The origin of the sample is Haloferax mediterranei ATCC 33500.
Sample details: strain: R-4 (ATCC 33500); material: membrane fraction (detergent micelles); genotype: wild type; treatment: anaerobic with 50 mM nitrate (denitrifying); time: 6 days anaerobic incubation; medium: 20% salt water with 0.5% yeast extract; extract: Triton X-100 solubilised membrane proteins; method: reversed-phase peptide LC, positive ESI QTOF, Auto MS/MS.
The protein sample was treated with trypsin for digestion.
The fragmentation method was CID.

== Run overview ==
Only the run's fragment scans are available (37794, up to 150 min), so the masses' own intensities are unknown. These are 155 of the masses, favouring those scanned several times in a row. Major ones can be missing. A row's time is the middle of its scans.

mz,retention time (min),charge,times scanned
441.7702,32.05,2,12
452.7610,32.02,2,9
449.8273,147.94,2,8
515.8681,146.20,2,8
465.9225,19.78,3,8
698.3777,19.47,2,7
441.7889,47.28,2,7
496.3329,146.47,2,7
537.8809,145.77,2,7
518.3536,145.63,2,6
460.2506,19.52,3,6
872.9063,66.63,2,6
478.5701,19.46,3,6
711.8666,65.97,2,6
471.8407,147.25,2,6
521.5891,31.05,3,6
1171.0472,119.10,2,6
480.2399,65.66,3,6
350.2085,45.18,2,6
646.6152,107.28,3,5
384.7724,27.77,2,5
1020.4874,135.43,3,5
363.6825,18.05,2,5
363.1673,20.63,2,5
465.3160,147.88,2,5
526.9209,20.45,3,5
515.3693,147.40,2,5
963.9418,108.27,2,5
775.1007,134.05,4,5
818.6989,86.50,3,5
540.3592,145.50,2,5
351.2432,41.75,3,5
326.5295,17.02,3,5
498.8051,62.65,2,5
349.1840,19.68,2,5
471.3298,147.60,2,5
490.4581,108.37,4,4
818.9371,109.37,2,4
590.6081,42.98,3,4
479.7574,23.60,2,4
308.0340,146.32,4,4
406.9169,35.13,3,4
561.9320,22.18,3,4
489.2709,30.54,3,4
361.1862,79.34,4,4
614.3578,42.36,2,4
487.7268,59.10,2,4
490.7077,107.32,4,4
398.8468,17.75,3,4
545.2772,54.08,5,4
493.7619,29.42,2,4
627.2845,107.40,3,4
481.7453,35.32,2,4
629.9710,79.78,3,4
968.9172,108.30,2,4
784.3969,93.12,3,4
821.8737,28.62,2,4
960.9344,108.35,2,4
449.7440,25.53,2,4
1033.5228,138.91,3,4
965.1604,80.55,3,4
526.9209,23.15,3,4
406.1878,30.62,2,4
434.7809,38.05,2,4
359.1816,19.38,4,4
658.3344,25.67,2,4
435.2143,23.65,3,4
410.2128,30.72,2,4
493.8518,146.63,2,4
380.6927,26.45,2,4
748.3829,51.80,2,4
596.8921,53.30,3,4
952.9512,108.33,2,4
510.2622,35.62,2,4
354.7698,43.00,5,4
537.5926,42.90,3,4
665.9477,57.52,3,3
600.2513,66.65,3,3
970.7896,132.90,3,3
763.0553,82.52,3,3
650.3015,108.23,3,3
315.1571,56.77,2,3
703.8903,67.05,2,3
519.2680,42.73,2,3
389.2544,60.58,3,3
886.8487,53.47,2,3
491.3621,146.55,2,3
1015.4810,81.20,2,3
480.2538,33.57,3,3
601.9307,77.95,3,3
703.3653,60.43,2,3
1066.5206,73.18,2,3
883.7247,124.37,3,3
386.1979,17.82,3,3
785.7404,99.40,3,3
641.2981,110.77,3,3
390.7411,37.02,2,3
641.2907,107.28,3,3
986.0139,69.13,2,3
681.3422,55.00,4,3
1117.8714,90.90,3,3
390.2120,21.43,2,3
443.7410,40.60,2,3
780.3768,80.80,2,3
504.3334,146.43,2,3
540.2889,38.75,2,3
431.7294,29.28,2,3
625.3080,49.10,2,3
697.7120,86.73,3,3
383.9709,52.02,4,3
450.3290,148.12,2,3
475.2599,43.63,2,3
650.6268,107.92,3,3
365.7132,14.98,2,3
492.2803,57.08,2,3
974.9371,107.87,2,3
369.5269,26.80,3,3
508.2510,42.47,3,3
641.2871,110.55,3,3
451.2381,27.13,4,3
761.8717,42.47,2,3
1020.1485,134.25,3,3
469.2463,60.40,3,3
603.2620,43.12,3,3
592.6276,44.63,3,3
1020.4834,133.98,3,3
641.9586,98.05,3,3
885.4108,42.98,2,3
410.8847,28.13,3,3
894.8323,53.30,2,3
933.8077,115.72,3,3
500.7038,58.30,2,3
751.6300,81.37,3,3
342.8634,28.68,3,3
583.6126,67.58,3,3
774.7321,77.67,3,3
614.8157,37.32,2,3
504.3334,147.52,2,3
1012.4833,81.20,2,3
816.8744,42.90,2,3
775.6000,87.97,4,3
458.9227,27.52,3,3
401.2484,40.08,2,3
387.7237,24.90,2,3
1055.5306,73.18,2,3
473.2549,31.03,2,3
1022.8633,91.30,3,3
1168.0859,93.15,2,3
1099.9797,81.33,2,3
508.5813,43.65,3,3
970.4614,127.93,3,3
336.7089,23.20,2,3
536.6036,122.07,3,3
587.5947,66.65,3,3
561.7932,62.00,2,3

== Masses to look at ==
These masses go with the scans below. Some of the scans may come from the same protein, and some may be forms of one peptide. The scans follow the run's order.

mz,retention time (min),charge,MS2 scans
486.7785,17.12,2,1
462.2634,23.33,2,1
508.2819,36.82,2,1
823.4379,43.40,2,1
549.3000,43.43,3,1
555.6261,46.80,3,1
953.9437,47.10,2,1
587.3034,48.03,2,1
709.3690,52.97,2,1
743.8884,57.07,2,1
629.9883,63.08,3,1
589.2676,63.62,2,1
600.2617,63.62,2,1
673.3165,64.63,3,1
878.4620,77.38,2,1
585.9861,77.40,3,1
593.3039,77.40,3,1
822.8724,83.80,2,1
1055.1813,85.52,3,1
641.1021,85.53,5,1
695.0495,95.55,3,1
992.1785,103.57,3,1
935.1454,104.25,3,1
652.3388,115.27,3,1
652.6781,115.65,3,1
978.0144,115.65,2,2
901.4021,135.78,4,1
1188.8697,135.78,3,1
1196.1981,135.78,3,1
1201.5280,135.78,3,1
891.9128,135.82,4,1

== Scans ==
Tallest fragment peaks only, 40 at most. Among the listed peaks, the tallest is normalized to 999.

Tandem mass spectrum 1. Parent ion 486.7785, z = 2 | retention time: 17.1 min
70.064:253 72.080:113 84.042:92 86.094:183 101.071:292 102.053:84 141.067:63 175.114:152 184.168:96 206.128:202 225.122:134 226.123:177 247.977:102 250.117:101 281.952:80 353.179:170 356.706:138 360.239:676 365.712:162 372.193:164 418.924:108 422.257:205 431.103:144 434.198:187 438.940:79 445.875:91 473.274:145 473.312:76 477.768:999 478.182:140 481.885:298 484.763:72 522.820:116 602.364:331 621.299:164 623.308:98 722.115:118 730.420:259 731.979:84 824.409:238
Possible peptides:
1. ELQEIGKR: secure
Peak assignments:
86.094  imm(L/I)
101.071  imm(Q)
102.053  a1
225.122  b2-H2O
353.179  b3-H2O
356.706  y6-H2O++
360.239  y3
365.712  y6++
422.257  y7++
473.312  y4
477.768  precursor-H2O++
602.364  y5
730.420  y6

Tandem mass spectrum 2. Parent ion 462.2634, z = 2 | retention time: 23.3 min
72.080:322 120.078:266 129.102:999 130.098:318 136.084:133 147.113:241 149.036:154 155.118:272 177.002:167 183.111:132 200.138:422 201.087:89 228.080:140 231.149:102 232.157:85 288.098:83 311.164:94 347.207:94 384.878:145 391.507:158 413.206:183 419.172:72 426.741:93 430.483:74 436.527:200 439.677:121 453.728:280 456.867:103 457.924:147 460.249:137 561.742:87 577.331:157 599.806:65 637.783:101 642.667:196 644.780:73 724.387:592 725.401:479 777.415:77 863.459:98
Possible peptides:
1. AKFESLTK: secure
Peak assignments:
129.102  y1-H2O
147.113  y1
183.111  b2-NH3
200.138  b2
347.207  b3
426.741  y7++
724.387  y6
777.415  b7

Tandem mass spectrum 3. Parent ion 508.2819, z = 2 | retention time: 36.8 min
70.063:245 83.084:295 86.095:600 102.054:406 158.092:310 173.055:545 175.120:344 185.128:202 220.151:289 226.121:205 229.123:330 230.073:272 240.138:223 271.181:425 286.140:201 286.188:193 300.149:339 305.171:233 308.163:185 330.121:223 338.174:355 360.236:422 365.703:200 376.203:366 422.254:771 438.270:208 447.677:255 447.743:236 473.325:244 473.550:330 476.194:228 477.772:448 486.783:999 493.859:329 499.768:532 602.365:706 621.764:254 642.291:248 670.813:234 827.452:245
Against scan 1, this peptide measures about 43.01 Da heavier. The peaks in common include scan 1's y3, y5 and y7++.
Possible peptides:
1. (+43.01)-ELQEIGKR: probable
Peak assignments:
86.095  imm(L/I)
102.054  imm(E)
158.092  y1-NH3
173.055  b1
175.120  y1
286.140  b2
286.188  y2-NH3
360.236  y3
422.254  y7++
473.325  y4
499.768  precursor-NH3++
602.365  y5

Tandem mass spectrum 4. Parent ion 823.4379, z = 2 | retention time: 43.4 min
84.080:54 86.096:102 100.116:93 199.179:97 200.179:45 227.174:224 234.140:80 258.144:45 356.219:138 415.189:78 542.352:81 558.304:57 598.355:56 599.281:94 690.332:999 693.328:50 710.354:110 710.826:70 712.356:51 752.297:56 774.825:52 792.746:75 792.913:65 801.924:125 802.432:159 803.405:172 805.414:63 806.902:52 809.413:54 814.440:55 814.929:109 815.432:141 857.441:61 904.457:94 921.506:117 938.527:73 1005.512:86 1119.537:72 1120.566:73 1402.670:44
Possible peptides:
1. LIEK(+43.01)NTTIPTEESK: probable
Peak assignments:
84.080  imm(K-NH3)
86.096  imm(L/I)
199.179  a2
227.174  b2
234.140  y2
356.219  b3
415.189  EK(+43.01)N internal
690.332  y6
710.354  y12++
803.405  y7
814.440  precursor-H2O++
814.929  precursor-NH3++
815.432  precursor-NH3++ 13C
904.457  y8
938.527  b8-H2O
1005.512  y9
1119.537  y10
1402.670  y12-NH3

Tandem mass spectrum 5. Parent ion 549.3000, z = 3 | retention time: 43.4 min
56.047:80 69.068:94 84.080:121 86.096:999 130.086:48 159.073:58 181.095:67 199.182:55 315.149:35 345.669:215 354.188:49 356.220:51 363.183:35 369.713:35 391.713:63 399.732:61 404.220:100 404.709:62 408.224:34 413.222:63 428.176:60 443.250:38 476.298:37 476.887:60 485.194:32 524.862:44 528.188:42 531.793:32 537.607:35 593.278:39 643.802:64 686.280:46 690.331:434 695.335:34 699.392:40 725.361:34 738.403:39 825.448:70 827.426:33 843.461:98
Possible peptides:
1. LIEK(+43.01)NTTIPTEESK: outside chance
2. (+43.01)-LIEKNTTIPTEESK: outside chance
The doubt is over which residue is modified.
Peak assignments (top candidate):
84.080  imm(K-NH3)
86.096  imm(L/I)
130.086  y1-NH3
199.182  a2
345.669  y6++
356.220  b3
363.183  y3
413.222  b7-H2O++
593.278  y5
690.331  y6
825.448  b7-H2O
843.461  b7

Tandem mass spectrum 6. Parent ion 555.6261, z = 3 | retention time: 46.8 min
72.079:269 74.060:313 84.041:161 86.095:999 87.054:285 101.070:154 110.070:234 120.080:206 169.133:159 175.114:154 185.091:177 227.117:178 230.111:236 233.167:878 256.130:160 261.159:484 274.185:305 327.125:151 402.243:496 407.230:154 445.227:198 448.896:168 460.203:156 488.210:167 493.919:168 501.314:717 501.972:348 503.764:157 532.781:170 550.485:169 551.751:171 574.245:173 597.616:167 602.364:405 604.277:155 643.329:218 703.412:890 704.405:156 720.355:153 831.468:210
Possible peptides:
1. IFTTAADNQTTVQVR: secure
Peak assignments:
72.079  imm(V)
74.060  imm(T)
86.095  imm(L/I)
87.054  imm(N)
101.070  imm(Q)
120.080  imm(F)
230.111  QT internal
233.167  a2
261.159  b2
274.185  y2
402.243  y3
407.230  y7-H2O++
501.314  y4
602.364  y5
643.329  y12-H2O++
703.412  y6
720.355  b7
831.468  y7

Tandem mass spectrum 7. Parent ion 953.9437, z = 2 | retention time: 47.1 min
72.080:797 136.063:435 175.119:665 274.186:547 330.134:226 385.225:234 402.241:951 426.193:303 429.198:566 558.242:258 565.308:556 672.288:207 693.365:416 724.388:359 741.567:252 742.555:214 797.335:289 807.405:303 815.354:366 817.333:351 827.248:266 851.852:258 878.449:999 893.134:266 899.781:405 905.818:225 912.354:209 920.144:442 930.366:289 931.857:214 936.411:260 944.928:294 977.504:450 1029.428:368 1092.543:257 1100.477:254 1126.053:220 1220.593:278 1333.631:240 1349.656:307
Possible peptides:
1. VDVDEEQDVANQYQVR: secure
Peak assignments:
72.080  imm(V)
175.119  y1
274.186  y2
385.225  y3-NH3
402.241  y3
429.198  b4
558.242  b5
565.308  y4
693.365  y5
797.335  b7-H2O
807.405  y6
815.354  b7
878.449  y7
912.354  b8-H2O
930.366  b8
944.928  precursor-H2O++
977.504  y8
1029.428  b9
1092.543  y9
1100.477  b10
1220.593  y10
1349.656  y11

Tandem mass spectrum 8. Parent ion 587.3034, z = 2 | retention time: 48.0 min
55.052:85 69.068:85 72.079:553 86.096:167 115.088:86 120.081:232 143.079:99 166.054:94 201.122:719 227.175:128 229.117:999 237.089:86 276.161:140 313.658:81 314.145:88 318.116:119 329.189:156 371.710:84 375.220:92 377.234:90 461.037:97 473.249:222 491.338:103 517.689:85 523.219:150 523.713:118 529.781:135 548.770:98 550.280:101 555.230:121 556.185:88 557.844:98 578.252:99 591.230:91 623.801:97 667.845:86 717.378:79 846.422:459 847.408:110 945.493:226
Possible peptides:
1. DLVEDNLVEK: secure
Peak assignments:
72.079  imm(V)
86.096  imm(L/I)
201.122  a2
229.117  b2
375.220  y3
473.249  y8++
529.781  y9++
717.378  y6
846.422  y7
945.493  y8

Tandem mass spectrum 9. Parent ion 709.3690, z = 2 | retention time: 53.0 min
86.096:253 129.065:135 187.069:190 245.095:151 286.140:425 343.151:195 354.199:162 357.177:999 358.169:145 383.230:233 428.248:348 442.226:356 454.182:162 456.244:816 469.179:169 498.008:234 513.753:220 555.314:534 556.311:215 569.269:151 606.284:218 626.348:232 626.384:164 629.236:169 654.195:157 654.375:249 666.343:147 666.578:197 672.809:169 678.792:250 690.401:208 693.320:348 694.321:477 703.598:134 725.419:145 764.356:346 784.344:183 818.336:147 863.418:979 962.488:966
Possible peptides:
1. GLDAVVVASTDASGR: secure
Peak assignments:
86.096  imm(L/I)
286.140  b3
357.177  b4
428.248  a5
456.244  b5
555.314  b6
606.284  y6
626.384  a7
654.375  b7
693.320  y7
725.419  b8
764.356  y8
863.418  y9
962.488  y10

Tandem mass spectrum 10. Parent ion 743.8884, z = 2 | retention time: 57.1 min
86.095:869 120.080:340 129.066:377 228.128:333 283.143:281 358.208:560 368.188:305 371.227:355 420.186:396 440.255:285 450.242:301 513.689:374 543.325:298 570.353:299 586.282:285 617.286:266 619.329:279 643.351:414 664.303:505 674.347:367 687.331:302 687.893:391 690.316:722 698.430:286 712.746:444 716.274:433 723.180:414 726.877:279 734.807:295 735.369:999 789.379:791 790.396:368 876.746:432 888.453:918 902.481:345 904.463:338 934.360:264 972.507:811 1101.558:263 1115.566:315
Possible peptides:
1. LGGSAEANLDELAAR: probable
Peak assignments:
86.095  imm(L/I)
368.188  b5-H2O
586.282  b7
674.347  y6
687.331  y14++
735.369  precursor-NH3++
972.507  y9
1101.558  y10
Probably mixed in: LGVTNLVVSNQDAR (2+), giving b4 371.227, y6 690.316, y7 789.379, y8 888.453

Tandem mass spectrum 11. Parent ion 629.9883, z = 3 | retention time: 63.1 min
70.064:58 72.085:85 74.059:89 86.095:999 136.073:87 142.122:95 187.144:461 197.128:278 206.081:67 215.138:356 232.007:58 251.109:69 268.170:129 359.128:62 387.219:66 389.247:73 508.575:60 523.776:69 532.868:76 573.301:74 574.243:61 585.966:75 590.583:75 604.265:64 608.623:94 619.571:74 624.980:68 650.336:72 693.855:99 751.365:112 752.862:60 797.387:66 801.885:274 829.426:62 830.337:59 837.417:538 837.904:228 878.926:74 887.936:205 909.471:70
Possible peptides:
1. ITATDSGPVHLEYDLTR: secure
Peak assignments:
70.064  imm(P)
74.059  imm(T)
86.095  imm(L/I)
136.073  imm(Y)
187.144  a2
197.128  b2-H2O
215.138  b2
268.170  b3-H2O
387.219  b4
389.247  y3
523.776  y8++
573.301  y9++
650.336  y11++
693.855  y12++
751.365  y13++
801.885  y14++
837.417  y15++
878.926  y16-H2O++
887.936  y16++
909.471  y7

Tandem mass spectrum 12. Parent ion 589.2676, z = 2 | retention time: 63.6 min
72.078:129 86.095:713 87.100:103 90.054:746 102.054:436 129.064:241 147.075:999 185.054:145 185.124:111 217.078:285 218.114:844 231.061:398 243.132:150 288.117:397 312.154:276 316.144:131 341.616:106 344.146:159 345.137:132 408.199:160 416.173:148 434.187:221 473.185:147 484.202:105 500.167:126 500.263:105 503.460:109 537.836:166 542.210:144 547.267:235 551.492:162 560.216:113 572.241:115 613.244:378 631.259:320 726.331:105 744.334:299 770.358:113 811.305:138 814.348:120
Possible peptides:
1. DDLESALSEAGA: secure
Peak assignments:
86.095  imm(L/I)
87.100  imm(L/I) 13C
90.054  y1
102.054  imm(E)
129.064  y2-H2O
147.075  y2
217.078  ES internal
218.114  y3
231.061  b2
243.132  LE internal
288.117  ESA internal
316.144  a3
344.146  b3
345.137  SEAG internal
416.173  y5-H2O
434.187  y5
473.185  b4
542.210  b5-H2O
547.267  y6
560.216  b5
613.244  b6-H2O
631.259  b6
726.331  b7-H2O
744.334  b7

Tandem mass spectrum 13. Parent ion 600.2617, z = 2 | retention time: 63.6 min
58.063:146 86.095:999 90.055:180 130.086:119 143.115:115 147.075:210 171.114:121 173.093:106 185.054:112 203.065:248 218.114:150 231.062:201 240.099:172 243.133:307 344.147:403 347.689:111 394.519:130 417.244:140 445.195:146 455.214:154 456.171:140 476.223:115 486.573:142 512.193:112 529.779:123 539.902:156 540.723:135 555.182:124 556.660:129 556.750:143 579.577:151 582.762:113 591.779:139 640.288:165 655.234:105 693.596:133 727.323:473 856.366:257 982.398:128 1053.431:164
Against scan 12, this peptide measures about 21.99 Da heavier. Recurring here: scan 12's b2, b3, y1, y2 and y3. Moved by the same mass: scan 12's y5 to 456.171.
Possible peptides:
1. DDLESALSEAGA with a sodium ion in place of a proton (+21.982 Da) (unlocalised): probable
Peak assignments:
86.095  imm(L/I)
90.055  y1
147.075  y2
203.065  a2
218.114  y3
231.062  b2
243.133  LE internal
344.147  b3
445.195  DLES internal
456.171  y5
640.288  y7
727.323  y8
856.366  y9
982.398  b9
1053.431  b10

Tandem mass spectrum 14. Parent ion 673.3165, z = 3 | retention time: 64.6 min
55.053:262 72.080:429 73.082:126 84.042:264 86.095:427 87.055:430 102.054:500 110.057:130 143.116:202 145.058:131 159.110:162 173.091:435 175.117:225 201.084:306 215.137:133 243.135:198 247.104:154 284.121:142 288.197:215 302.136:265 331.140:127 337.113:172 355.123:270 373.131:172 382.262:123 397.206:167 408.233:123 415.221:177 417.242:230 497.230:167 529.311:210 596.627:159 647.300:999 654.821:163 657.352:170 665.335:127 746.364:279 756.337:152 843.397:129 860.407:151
Possible peptides:
1. AETLLEENEENVDDELR: secure
Peak assignments:
72.080  imm(V)
86.095  imm(L/I)
87.055  imm(N)
102.054  imm(E)
173.091  a2
175.117  y1
201.084  b2
215.137  TL internal
284.121  b3-H2O
302.136  b3
355.123  EEN-H2O internal
373.131  EEN internal
397.206  b4-H2O
415.221  b4
417.242  y3
647.300  y5
657.352  b6
746.364  y6
843.397  y7-NH3
860.407  y7

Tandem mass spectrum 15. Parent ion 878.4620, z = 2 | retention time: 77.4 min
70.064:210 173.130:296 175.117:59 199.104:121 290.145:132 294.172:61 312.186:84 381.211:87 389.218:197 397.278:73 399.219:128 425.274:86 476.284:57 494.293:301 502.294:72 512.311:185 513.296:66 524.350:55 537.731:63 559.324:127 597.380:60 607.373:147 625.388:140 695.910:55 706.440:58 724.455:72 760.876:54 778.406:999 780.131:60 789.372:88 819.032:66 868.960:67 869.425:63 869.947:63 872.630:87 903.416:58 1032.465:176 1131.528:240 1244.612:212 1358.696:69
Possible peptides:
1. SLPTLIVENDDGIVDR: secure
Peak assignments:
70.064  imm(P)
173.130  a2
175.117  y1
290.145  y2
381.211  b4-H2O
389.218  y3
399.219  b4
425.274  LPTL internal
494.293  b5-H2O
502.294  y4
512.311  b5
559.324  y5
607.373  b6-H2O
625.388  b6
706.440  b7-H2O
724.455  b7
778.406  y14++
789.372  y7
869.947  precursor-NH3++
903.416  y8
1032.465  y9
1131.528  y10
1244.612  y11

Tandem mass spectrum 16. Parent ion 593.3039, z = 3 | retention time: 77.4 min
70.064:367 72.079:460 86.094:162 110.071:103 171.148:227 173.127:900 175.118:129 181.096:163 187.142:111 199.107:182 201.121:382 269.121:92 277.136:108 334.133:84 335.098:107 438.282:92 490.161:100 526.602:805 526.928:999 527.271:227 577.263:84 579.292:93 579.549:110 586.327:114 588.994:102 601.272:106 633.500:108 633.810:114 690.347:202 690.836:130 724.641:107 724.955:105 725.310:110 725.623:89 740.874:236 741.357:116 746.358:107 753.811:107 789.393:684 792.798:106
Possible peptides:
1. SLPTLIVENDDGIVDR with a sodium ion in place of a proton (+21.982 Da) (unlocalised): outside chance
Peak assignments:
70.064  imm(P)
72.079  imm(V)
86.094  imm(L/I)
173.127  a2
175.118  y1
199.107  PT internal
201.121  b2
526.602  y14+++
577.263  y10++
633.810  y11++
690.347  y12++
740.874  y13++
789.393  y14++

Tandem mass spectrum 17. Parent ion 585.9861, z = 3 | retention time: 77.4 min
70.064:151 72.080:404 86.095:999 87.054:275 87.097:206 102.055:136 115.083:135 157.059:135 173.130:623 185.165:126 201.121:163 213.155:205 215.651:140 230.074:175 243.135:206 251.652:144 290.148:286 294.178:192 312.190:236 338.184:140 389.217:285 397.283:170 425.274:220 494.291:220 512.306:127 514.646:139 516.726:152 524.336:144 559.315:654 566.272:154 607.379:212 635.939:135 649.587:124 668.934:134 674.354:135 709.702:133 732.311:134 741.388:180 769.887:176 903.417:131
The same neutral mass as scan 15, at another charge and at about the same time. Recurring here: scan 15's b5, y2, y3, y5 and y8.
Possible peptides:
1. SLPTLIVENDDGIVDR: probable
Peak assignments:
70.064  imm(P)
72.080  imm(V)
86.095  imm(L/I)
87.054  imm(N)
87.097  imm(L/I) 13C
102.055  imm(E)
173.130  a2
201.121  b2
251.652  y4++
290.148  y2
312.190  LPT internal
389.217  y3
425.274  LPTL internal
494.291  b5-H2O
512.306  b5
516.726  y9++
559.315  y5
566.272  y10++
607.379  b6-H2O
674.354  y6
769.887  y14-NH3++
903.417  y8

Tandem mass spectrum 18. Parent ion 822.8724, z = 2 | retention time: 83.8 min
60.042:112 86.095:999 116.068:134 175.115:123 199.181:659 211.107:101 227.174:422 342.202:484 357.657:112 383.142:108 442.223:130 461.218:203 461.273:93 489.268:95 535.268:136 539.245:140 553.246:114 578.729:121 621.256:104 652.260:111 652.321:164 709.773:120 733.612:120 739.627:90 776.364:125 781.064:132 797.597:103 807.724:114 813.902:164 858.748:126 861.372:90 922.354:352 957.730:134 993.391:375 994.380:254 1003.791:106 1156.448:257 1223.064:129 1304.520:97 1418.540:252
Possible peptides:
1. LLDFYADWC(+57.02)GPC(+57.02)K: probable
Peak assignments:
86.095  imm(L/I)
199.181  a2
227.174  b2
342.202  b3
461.218  y4
461.273  a4
489.268  b4
539.245  LDFY internal
578.729  y9++
652.260  y10++
652.321  b5
709.773  y11++
922.354  y7
993.391  y8
1156.448  y9
1418.540  y11

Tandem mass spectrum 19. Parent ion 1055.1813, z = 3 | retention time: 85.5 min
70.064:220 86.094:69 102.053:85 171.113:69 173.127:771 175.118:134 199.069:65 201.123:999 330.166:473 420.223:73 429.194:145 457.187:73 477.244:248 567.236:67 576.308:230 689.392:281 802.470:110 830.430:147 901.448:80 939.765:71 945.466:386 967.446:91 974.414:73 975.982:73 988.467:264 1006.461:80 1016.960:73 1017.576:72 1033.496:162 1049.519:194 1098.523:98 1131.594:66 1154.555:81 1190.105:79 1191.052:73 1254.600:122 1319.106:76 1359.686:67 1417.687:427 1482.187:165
Possible peptides:
1. TVEPTEQALEDAGYGKDDIDDVILVGGSTR: secure
Peak assignments:
70.064  imm(P)
86.094  imm(L/I)
102.053  imm(E)
173.127  a2
175.118  y1
201.123  b2
330.166  b3
420.223  y4
429.194  ALED internal
457.187  EPTE internal
477.244  y5
576.308  y6
689.392  y7
802.470  y8
830.430  y16++
975.982  y19++
988.467  y28+++
1016.960  b19++
1033.496  y20++
1049.519  precursor-NH3+++
1098.523  b10
1131.594  y11
1154.555  y22++
1190.105  y23++
1359.686  y13
1417.687  y27++
1482.187  y28++

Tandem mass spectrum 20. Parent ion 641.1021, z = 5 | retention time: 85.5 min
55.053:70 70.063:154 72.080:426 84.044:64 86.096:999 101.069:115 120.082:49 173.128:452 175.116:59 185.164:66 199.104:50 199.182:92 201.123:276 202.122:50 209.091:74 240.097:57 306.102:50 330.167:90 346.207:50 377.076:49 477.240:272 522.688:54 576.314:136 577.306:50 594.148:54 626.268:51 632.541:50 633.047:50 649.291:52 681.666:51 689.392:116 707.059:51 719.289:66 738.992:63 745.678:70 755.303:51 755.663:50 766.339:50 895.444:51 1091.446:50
Possible peptides:
1. TVEPTEQALEDAGYGKDDIDDVILVGGSTR, carrying a calcium ion in place of two protons (+37.947 Da) at an undetermined site: uncertain
Peak assignments:
70.063  imm(P)
72.080  imm(V)
84.044  imm(E-H2O)
86.096  imm(L/I)
173.128  a2
175.116  y1
201.123  b2
330.167  b3
477.240  y5
576.314  y6
689.392  y7

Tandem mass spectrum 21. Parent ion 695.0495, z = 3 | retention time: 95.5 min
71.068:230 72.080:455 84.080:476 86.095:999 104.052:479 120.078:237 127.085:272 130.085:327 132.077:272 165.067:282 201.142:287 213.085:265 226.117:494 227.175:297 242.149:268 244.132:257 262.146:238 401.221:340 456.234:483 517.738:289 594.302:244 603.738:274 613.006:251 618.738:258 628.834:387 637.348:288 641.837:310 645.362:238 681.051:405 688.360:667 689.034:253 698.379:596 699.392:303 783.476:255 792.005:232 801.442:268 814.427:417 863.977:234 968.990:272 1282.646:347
Possible peptides:
1. MPQVLDKVEEILGSEPK(+43.01)K: outside chance
2. MPQVLDKVEEILGSEPKK(+43.01): outside chance
The doubt is over which residue is modified.
Peak assignments (top candidate):
72.080  imm(V)
84.080  imm(K-NH3)
86.095  imm(L/I)
104.052  imm(M)
130.085  y1-NH3
226.117  PQ internal
227.175  IL internal
401.221  y7++
641.837  b11++
688.360  y6
689.034  precursor-H2O+++
698.379  b12++
801.442  y7
863.977  y15++
968.990  b17++

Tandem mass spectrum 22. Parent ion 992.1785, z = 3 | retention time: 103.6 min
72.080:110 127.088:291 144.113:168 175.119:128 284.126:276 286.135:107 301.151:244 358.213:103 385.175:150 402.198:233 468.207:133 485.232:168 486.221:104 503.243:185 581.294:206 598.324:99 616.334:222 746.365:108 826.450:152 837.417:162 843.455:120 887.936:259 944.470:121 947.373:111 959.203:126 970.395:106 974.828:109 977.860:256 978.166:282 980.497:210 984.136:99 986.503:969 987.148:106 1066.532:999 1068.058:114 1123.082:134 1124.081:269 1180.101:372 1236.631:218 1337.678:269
Possible peptides:
1. K(+43.01)ETTINLPFITATDSGPVHLEYDLTR: uncertain
Peak assignments:
72.080  imm(V)
144.113  a1
175.119  y1
284.126  b2-NH3
301.151  b2
358.213  LPF internal
385.175  b3-NH3
402.198  b3
485.232  b4-H2O
486.221  b4-NH3
503.243  b4
598.324  b5-H2O
616.334  b5
837.417  y15++
843.455  b7
887.936  y16++
944.470  y17++
986.503  precursor-NH3+++
1066.532  y19++
1123.082  y20++
1180.101  y21++
1236.631  y22++
1337.678  y24++

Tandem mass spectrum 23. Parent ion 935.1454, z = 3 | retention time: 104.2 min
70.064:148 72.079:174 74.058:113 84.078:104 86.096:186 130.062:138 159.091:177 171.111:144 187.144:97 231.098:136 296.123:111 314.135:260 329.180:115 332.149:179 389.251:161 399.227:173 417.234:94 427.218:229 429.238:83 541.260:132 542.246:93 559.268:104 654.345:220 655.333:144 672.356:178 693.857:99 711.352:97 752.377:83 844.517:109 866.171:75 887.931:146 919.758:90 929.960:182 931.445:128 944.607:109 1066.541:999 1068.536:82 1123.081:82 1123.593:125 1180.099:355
Against scan 11, this peptide measures about 915.47 Da heavier. Recurring here: scan 11's y3, y12++ and y16++.
Possible peptides:
1. ETTINLPFITATDSGPVHLEYDLTR: probable
Peak assignments:
70.064  imm(P)
72.079  imm(V)
86.096  imm(L/I)
231.098  b2
314.135  b3-H2O
329.180  TIN internal
332.149  b3
389.251  y3
427.218  b4-H2O
541.260  b5-H2O
542.246  b5-NH3
559.268  b5
654.345  b6-H2O
655.333  b6-NH3
672.356  b6
693.857  y12++
752.377  b7-NH3
887.931  y16++
1066.541  y19++
1123.081  y20++
1180.099  y21++

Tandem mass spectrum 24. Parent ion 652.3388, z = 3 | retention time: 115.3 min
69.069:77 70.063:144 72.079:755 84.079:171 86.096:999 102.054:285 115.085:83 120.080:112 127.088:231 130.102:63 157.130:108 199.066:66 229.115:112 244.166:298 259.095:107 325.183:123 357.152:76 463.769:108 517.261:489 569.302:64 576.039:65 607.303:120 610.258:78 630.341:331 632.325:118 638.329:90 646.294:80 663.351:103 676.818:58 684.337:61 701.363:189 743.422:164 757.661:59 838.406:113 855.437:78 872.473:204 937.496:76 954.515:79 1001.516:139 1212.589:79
Possible peptides:
1. MPQVLDK(+43.01)VEEILGSEPK: probable
Peak assignments:
70.063  imm(P)
72.079  imm(V)
84.079  imm(K-NH3)
86.096  imm(L/I)
102.054  imm(E)
244.166  y2
517.261  y5
569.302  b5
630.341  y6
663.351  b11++
684.337  b6
743.422  y7
838.406  b7-NH3
855.437  b7
872.473  y8
954.515  b8
1001.516  y9
1212.589  b10

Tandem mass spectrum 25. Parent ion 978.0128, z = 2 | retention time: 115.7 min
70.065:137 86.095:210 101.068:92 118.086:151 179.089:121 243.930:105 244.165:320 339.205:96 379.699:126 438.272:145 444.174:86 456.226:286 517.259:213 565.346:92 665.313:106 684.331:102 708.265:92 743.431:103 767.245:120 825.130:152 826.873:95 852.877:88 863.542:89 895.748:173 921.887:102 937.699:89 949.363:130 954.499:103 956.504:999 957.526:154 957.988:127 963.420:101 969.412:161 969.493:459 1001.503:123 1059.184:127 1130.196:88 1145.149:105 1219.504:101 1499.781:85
Possible peptides:
1. MPQVLDK(+43.01)VEEILGSEPK: uncertain
Peak assignments:
70.065  imm(P)
86.095  imm(L/I)
244.165  y2
456.226  b4
517.259  y5
684.331  b6
743.431  y7
954.499  b8
969.493  precursor-NH3++
1001.503  y9
1499.781  y13

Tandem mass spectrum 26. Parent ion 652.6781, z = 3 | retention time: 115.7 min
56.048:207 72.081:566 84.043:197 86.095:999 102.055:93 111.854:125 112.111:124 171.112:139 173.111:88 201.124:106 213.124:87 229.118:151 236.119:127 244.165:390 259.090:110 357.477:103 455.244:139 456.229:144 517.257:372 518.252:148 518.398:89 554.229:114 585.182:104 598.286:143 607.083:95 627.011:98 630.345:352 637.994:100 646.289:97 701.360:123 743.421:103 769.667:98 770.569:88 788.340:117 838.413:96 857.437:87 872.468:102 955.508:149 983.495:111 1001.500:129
Possible peptides:
1. (+27.99)-M(+15.99)PQVLDKVEEILGSEPK: outside chance
2. M(+15.99)PQVLDK(+27.99)VEEILGSEPK: outside chance
The doubt is over which residue is modified.
Peak assignments (top candidate):
72.081  imm(V)
84.043  imm(E-H2O)
86.095  imm(L/I)
102.055  imm(E)
171.112  LG internal
201.124  LD-CO internal
229.118  LD internal
244.165  y2
259.090  EE internal
517.257  y5
598.286  b10-H2O++
630.345  y6
743.421  y7
838.413  b7-H2O
872.468  y8
955.508  b8
983.495  y9-H2O
1001.500  y9

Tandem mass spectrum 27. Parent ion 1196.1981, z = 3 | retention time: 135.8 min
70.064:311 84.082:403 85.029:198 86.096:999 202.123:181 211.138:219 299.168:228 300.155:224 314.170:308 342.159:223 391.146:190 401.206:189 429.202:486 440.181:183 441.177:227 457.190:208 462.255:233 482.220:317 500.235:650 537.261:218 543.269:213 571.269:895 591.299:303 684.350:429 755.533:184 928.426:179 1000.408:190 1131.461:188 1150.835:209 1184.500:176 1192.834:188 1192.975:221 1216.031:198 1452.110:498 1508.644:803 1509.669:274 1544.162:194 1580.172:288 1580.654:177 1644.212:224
Possible peptides:
1. ADIEAAIEDVEAVLEDDDASTDELEDVTEDLSK plus a sodium ion in place of a proton (+21.982 Da), site not determined: uncertain
Peak assignments:
84.082  imm(K-NH3)
86.096  imm(L/I)
300.155  b3
314.170  IEA internal
401.206  a4
429.202  b4
462.255  y4
482.220  b5-H2O
500.235  b5
571.269  b6
591.299  y5
684.350  b7
928.426  b9
1216.031  y22++
1452.110  y26++
1508.644  y27++
1544.162  y28++
1644.212  y30++

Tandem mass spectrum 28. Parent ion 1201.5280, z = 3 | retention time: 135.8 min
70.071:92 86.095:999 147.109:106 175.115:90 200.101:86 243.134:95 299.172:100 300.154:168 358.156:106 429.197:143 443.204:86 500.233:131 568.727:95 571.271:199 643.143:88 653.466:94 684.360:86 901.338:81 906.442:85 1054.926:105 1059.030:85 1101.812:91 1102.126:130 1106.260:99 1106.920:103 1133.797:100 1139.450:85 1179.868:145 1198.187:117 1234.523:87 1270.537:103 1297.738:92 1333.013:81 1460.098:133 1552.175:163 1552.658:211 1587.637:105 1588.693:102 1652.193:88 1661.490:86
Possible peptides:
1. ADIEAAIEDVEAVLEDDDASTDELEDVTEDLSK and a calcium ion in place of two protons (+37.947 Da), position not fixed by the fragments: uncertain
Peak assignments:
86.095  imm(L/I)
243.134  IE internal
300.154  b3
429.197  b4
500.233  b5
571.271  b6
684.360  b7
906.442  y8
1460.098  y26++
1552.175  y28++
1588.693  b15-H2O
1652.193  y30++

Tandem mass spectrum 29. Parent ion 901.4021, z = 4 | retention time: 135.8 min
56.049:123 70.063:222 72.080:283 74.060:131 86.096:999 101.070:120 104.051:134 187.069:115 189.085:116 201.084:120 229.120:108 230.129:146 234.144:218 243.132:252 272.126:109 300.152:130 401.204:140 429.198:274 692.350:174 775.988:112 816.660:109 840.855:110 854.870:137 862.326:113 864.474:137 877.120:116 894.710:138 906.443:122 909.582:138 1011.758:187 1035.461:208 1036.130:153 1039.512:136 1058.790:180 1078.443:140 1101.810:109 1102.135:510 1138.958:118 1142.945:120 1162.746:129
Possible peptides:
1. ADIEAAIEDVEAVLEDDDASTDELEDVTEDLSK plus a potassium ion in place of a proton (+37.956 Da), site not determined: uncertain
Peak assignments:
72.080  imm(V)
74.060  y1++
86.096  imm(L/I)
187.069  b2
234.144  y2
300.152  b3
401.204  a4
429.198  b4
692.350  y6
854.870  y31++++
906.443  y8
1138.958  y20++

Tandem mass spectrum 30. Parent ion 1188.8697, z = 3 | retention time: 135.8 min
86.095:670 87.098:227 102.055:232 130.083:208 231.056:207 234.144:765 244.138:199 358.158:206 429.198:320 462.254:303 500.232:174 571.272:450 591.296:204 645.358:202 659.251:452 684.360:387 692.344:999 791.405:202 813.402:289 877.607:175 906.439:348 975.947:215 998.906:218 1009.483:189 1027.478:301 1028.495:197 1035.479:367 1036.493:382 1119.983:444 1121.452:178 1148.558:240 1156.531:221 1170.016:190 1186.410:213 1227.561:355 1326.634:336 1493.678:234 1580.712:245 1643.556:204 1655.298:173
Possible peptides:
1. ADIEAAIEDVEAVLEDDDASTDELEDVTEDLSK: secure
Peak assignments:
86.095  imm(L/I)
102.055  imm(E)
234.144  y2
358.158  DIE internal
429.198  b4
462.254  y4
500.232  b5
571.272  b6
591.296  y5
684.360  b7
692.344  y6
791.405  y7
813.402  b8
906.439  y8
998.906  y18++
1009.483  b10-H2O
1027.478  b10
1035.479  y9
1119.983  y20++
1148.558  y10
1156.531  b11
1227.561  b12
1326.634  b13
1493.678  y13
1580.712  y14

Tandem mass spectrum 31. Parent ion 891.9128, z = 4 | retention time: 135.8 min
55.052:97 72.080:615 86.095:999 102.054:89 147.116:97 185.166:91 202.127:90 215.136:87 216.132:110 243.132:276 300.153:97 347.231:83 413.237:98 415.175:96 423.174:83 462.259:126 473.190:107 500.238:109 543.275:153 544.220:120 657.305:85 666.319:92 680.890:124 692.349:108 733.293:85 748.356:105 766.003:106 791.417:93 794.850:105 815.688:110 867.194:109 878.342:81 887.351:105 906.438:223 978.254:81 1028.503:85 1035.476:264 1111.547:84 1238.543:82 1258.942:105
The same neutral mass as scan 30, at another charge and at about the same time. Recurring here: that scan's b5, y4, y6, y7, y8 and y9.
Possible peptides:
1. ADIEAAIEDVEAVLEDDDASTDELEDVTEDLSK: probable
Peak assignments:
72.080  imm(V)
86.095  imm(L/I)
216.132  y2-H2O
300.153  b3
347.231  y3
462.259  y4
473.190  EDVE internal
500.238  b5
692.349  y6
791.417  y7
906.438  y8
1035.476  y9

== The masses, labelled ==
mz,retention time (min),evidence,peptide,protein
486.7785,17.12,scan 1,ELQEIGKR,dnaK
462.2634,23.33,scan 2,AKFESLTK,dnaK
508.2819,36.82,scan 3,(+43.01)-ELQEIGKR,dnaK
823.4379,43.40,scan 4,LIEK(+43.01)NTTIPTEESK,dnaK
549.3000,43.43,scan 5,LIEK(+43.01)NTTIPTEESK (only a guess),"dnaK, if the peptide is right"
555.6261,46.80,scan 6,IFTTAADNQTTVQVR,dnaK
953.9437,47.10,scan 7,VDVDEEQDVANQYQVR,Thioredoxin (I3R1M9)
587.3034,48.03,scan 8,DLVEDNLVEK,Crp/Fnr family transcriptional regulator (I3R2P7)
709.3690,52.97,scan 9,GLDAVVVASTDASGR,Crp/Fnr family transcriptional regulator (I3R2P7)
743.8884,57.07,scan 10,LGGSAEANLDELAAR,Crp/Fnr family transcriptional regulator (I3R2P7)
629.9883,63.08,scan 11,ITATDSGPVHLEYDLTR,dnaK
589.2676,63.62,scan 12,DDLESALSEAGA,Thioredoxin (I3R1M9)
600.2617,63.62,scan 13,"DDLESALSEAGA, carrying a sodium ion in place of a proton (+21.982 Da) at an undetermined site",Thioredoxin (I3R1M9)
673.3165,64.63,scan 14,AETLLEENEENVDDELR,dnaK
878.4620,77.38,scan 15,SLPTLIVENDDGIVDR,Thioredoxin (I3R1M9)
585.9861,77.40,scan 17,SLPTLIVENDDGIVDR,Thioredoxin (I3R1M9)
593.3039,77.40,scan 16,"SLPTLIVENDDGIVDR plus a sodium ion in place of a proton (+21.982 Da), site not determined (only a guess)","Thioredoxin (I3R1M9), if the peptide is right"
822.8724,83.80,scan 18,LLDFYADWC(+57.02)GPC(+57.02)K,Thioredoxin (I3R1M9)
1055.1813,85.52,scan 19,TVEPTEQALEDAGYGKDDIDDVILVGGSTR,dnaK
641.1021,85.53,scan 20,"TVEPTEQALEDAGYGKDDIDDVILVGGSTR, carrying a calcium ion in place of two protons (+37.947 Da) at an undetermined site (only a guess)","dnaK, if the peptide is right"
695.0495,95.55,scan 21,MPQVLDKVEEILGSEPK(+43.01)K (only a guess),"dnaK, if the peptide is right"
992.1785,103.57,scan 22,K(+43.01)ETTINLPFITATDSGPVHLEYDLTR (only a guess),"dnaK, if the peptide is right"
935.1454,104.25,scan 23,ETTINLPFITATDSGPVHLEYDLTR,dnaK
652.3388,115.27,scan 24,MPQVLDK(+43.01)VEEILGSEPK,dnaK
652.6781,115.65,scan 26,(+27.99)-M(+15.99)PQVLDKVEEILGSEPK (only a guess),"dnaK, if the peptide is right"
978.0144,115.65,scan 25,MPQVLDK(+43.01)VEEILGSEPK (only a guess),"dnaK, if the peptide is right"
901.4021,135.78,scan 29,ADIEAAIEDVEAVLEDDDASTDELEDVTEDLSK with a potassium ion in place of a proton (+37.956 Da) (unlocalised) (only a guess),"dnaK, if the peptide is right"
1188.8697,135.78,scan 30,ADIEAAIEDVEAVLEDDDASTDELEDVTEDLSK,dnaK
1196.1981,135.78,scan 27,ADIEAAIEDVEAVLEDDDASTDELEDVTEDLSK with a sodium ion in place of a proton (+21.982 Da); the site is not settled (only a guess),"dnaK, if the peptide is right"
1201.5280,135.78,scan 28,"ADIEAAIEDVEAVLEDDDASTDELEDVTEDLSK, carrying a calcium ion in place of two protons (+37.947 Da) at an undetermined site (only a guess)","dnaK, if the peptide is right"
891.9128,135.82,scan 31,ADIEAAIEDVEAVLEDDDASTDELEDVTEDLSK,dnaK

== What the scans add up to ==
- Scans 1, 2, 3, 4, 6, 11, 14, 19, 23, 24, 30 and 31: 10 peptides of Chaperone protein DnaK (dnaK, Q9HHB9). These scans cover residues 252-284, 290-336, 385-413 and 520-577 of its 625 residues. Scans 5, 20, 21, 22, 25, 26, 27, 28 and 29 may belong here too.
- Scans 7, 12, 13, 15, 17 and 18: 4 peptides of Thioredoxin (trxA_1, I3R1M9). These scans cover residues 5-17, 38-69 and 77-88 of its 88 residues. Scan 16 may belong here too.
- Scans 8, 9 and 10: 3 peptides of Crp/Fnr family transcriptional regulator (HFX_0784, I3R2P7). These scans cover residues 49-58, 172-186 and 228-242 of its 259 residues.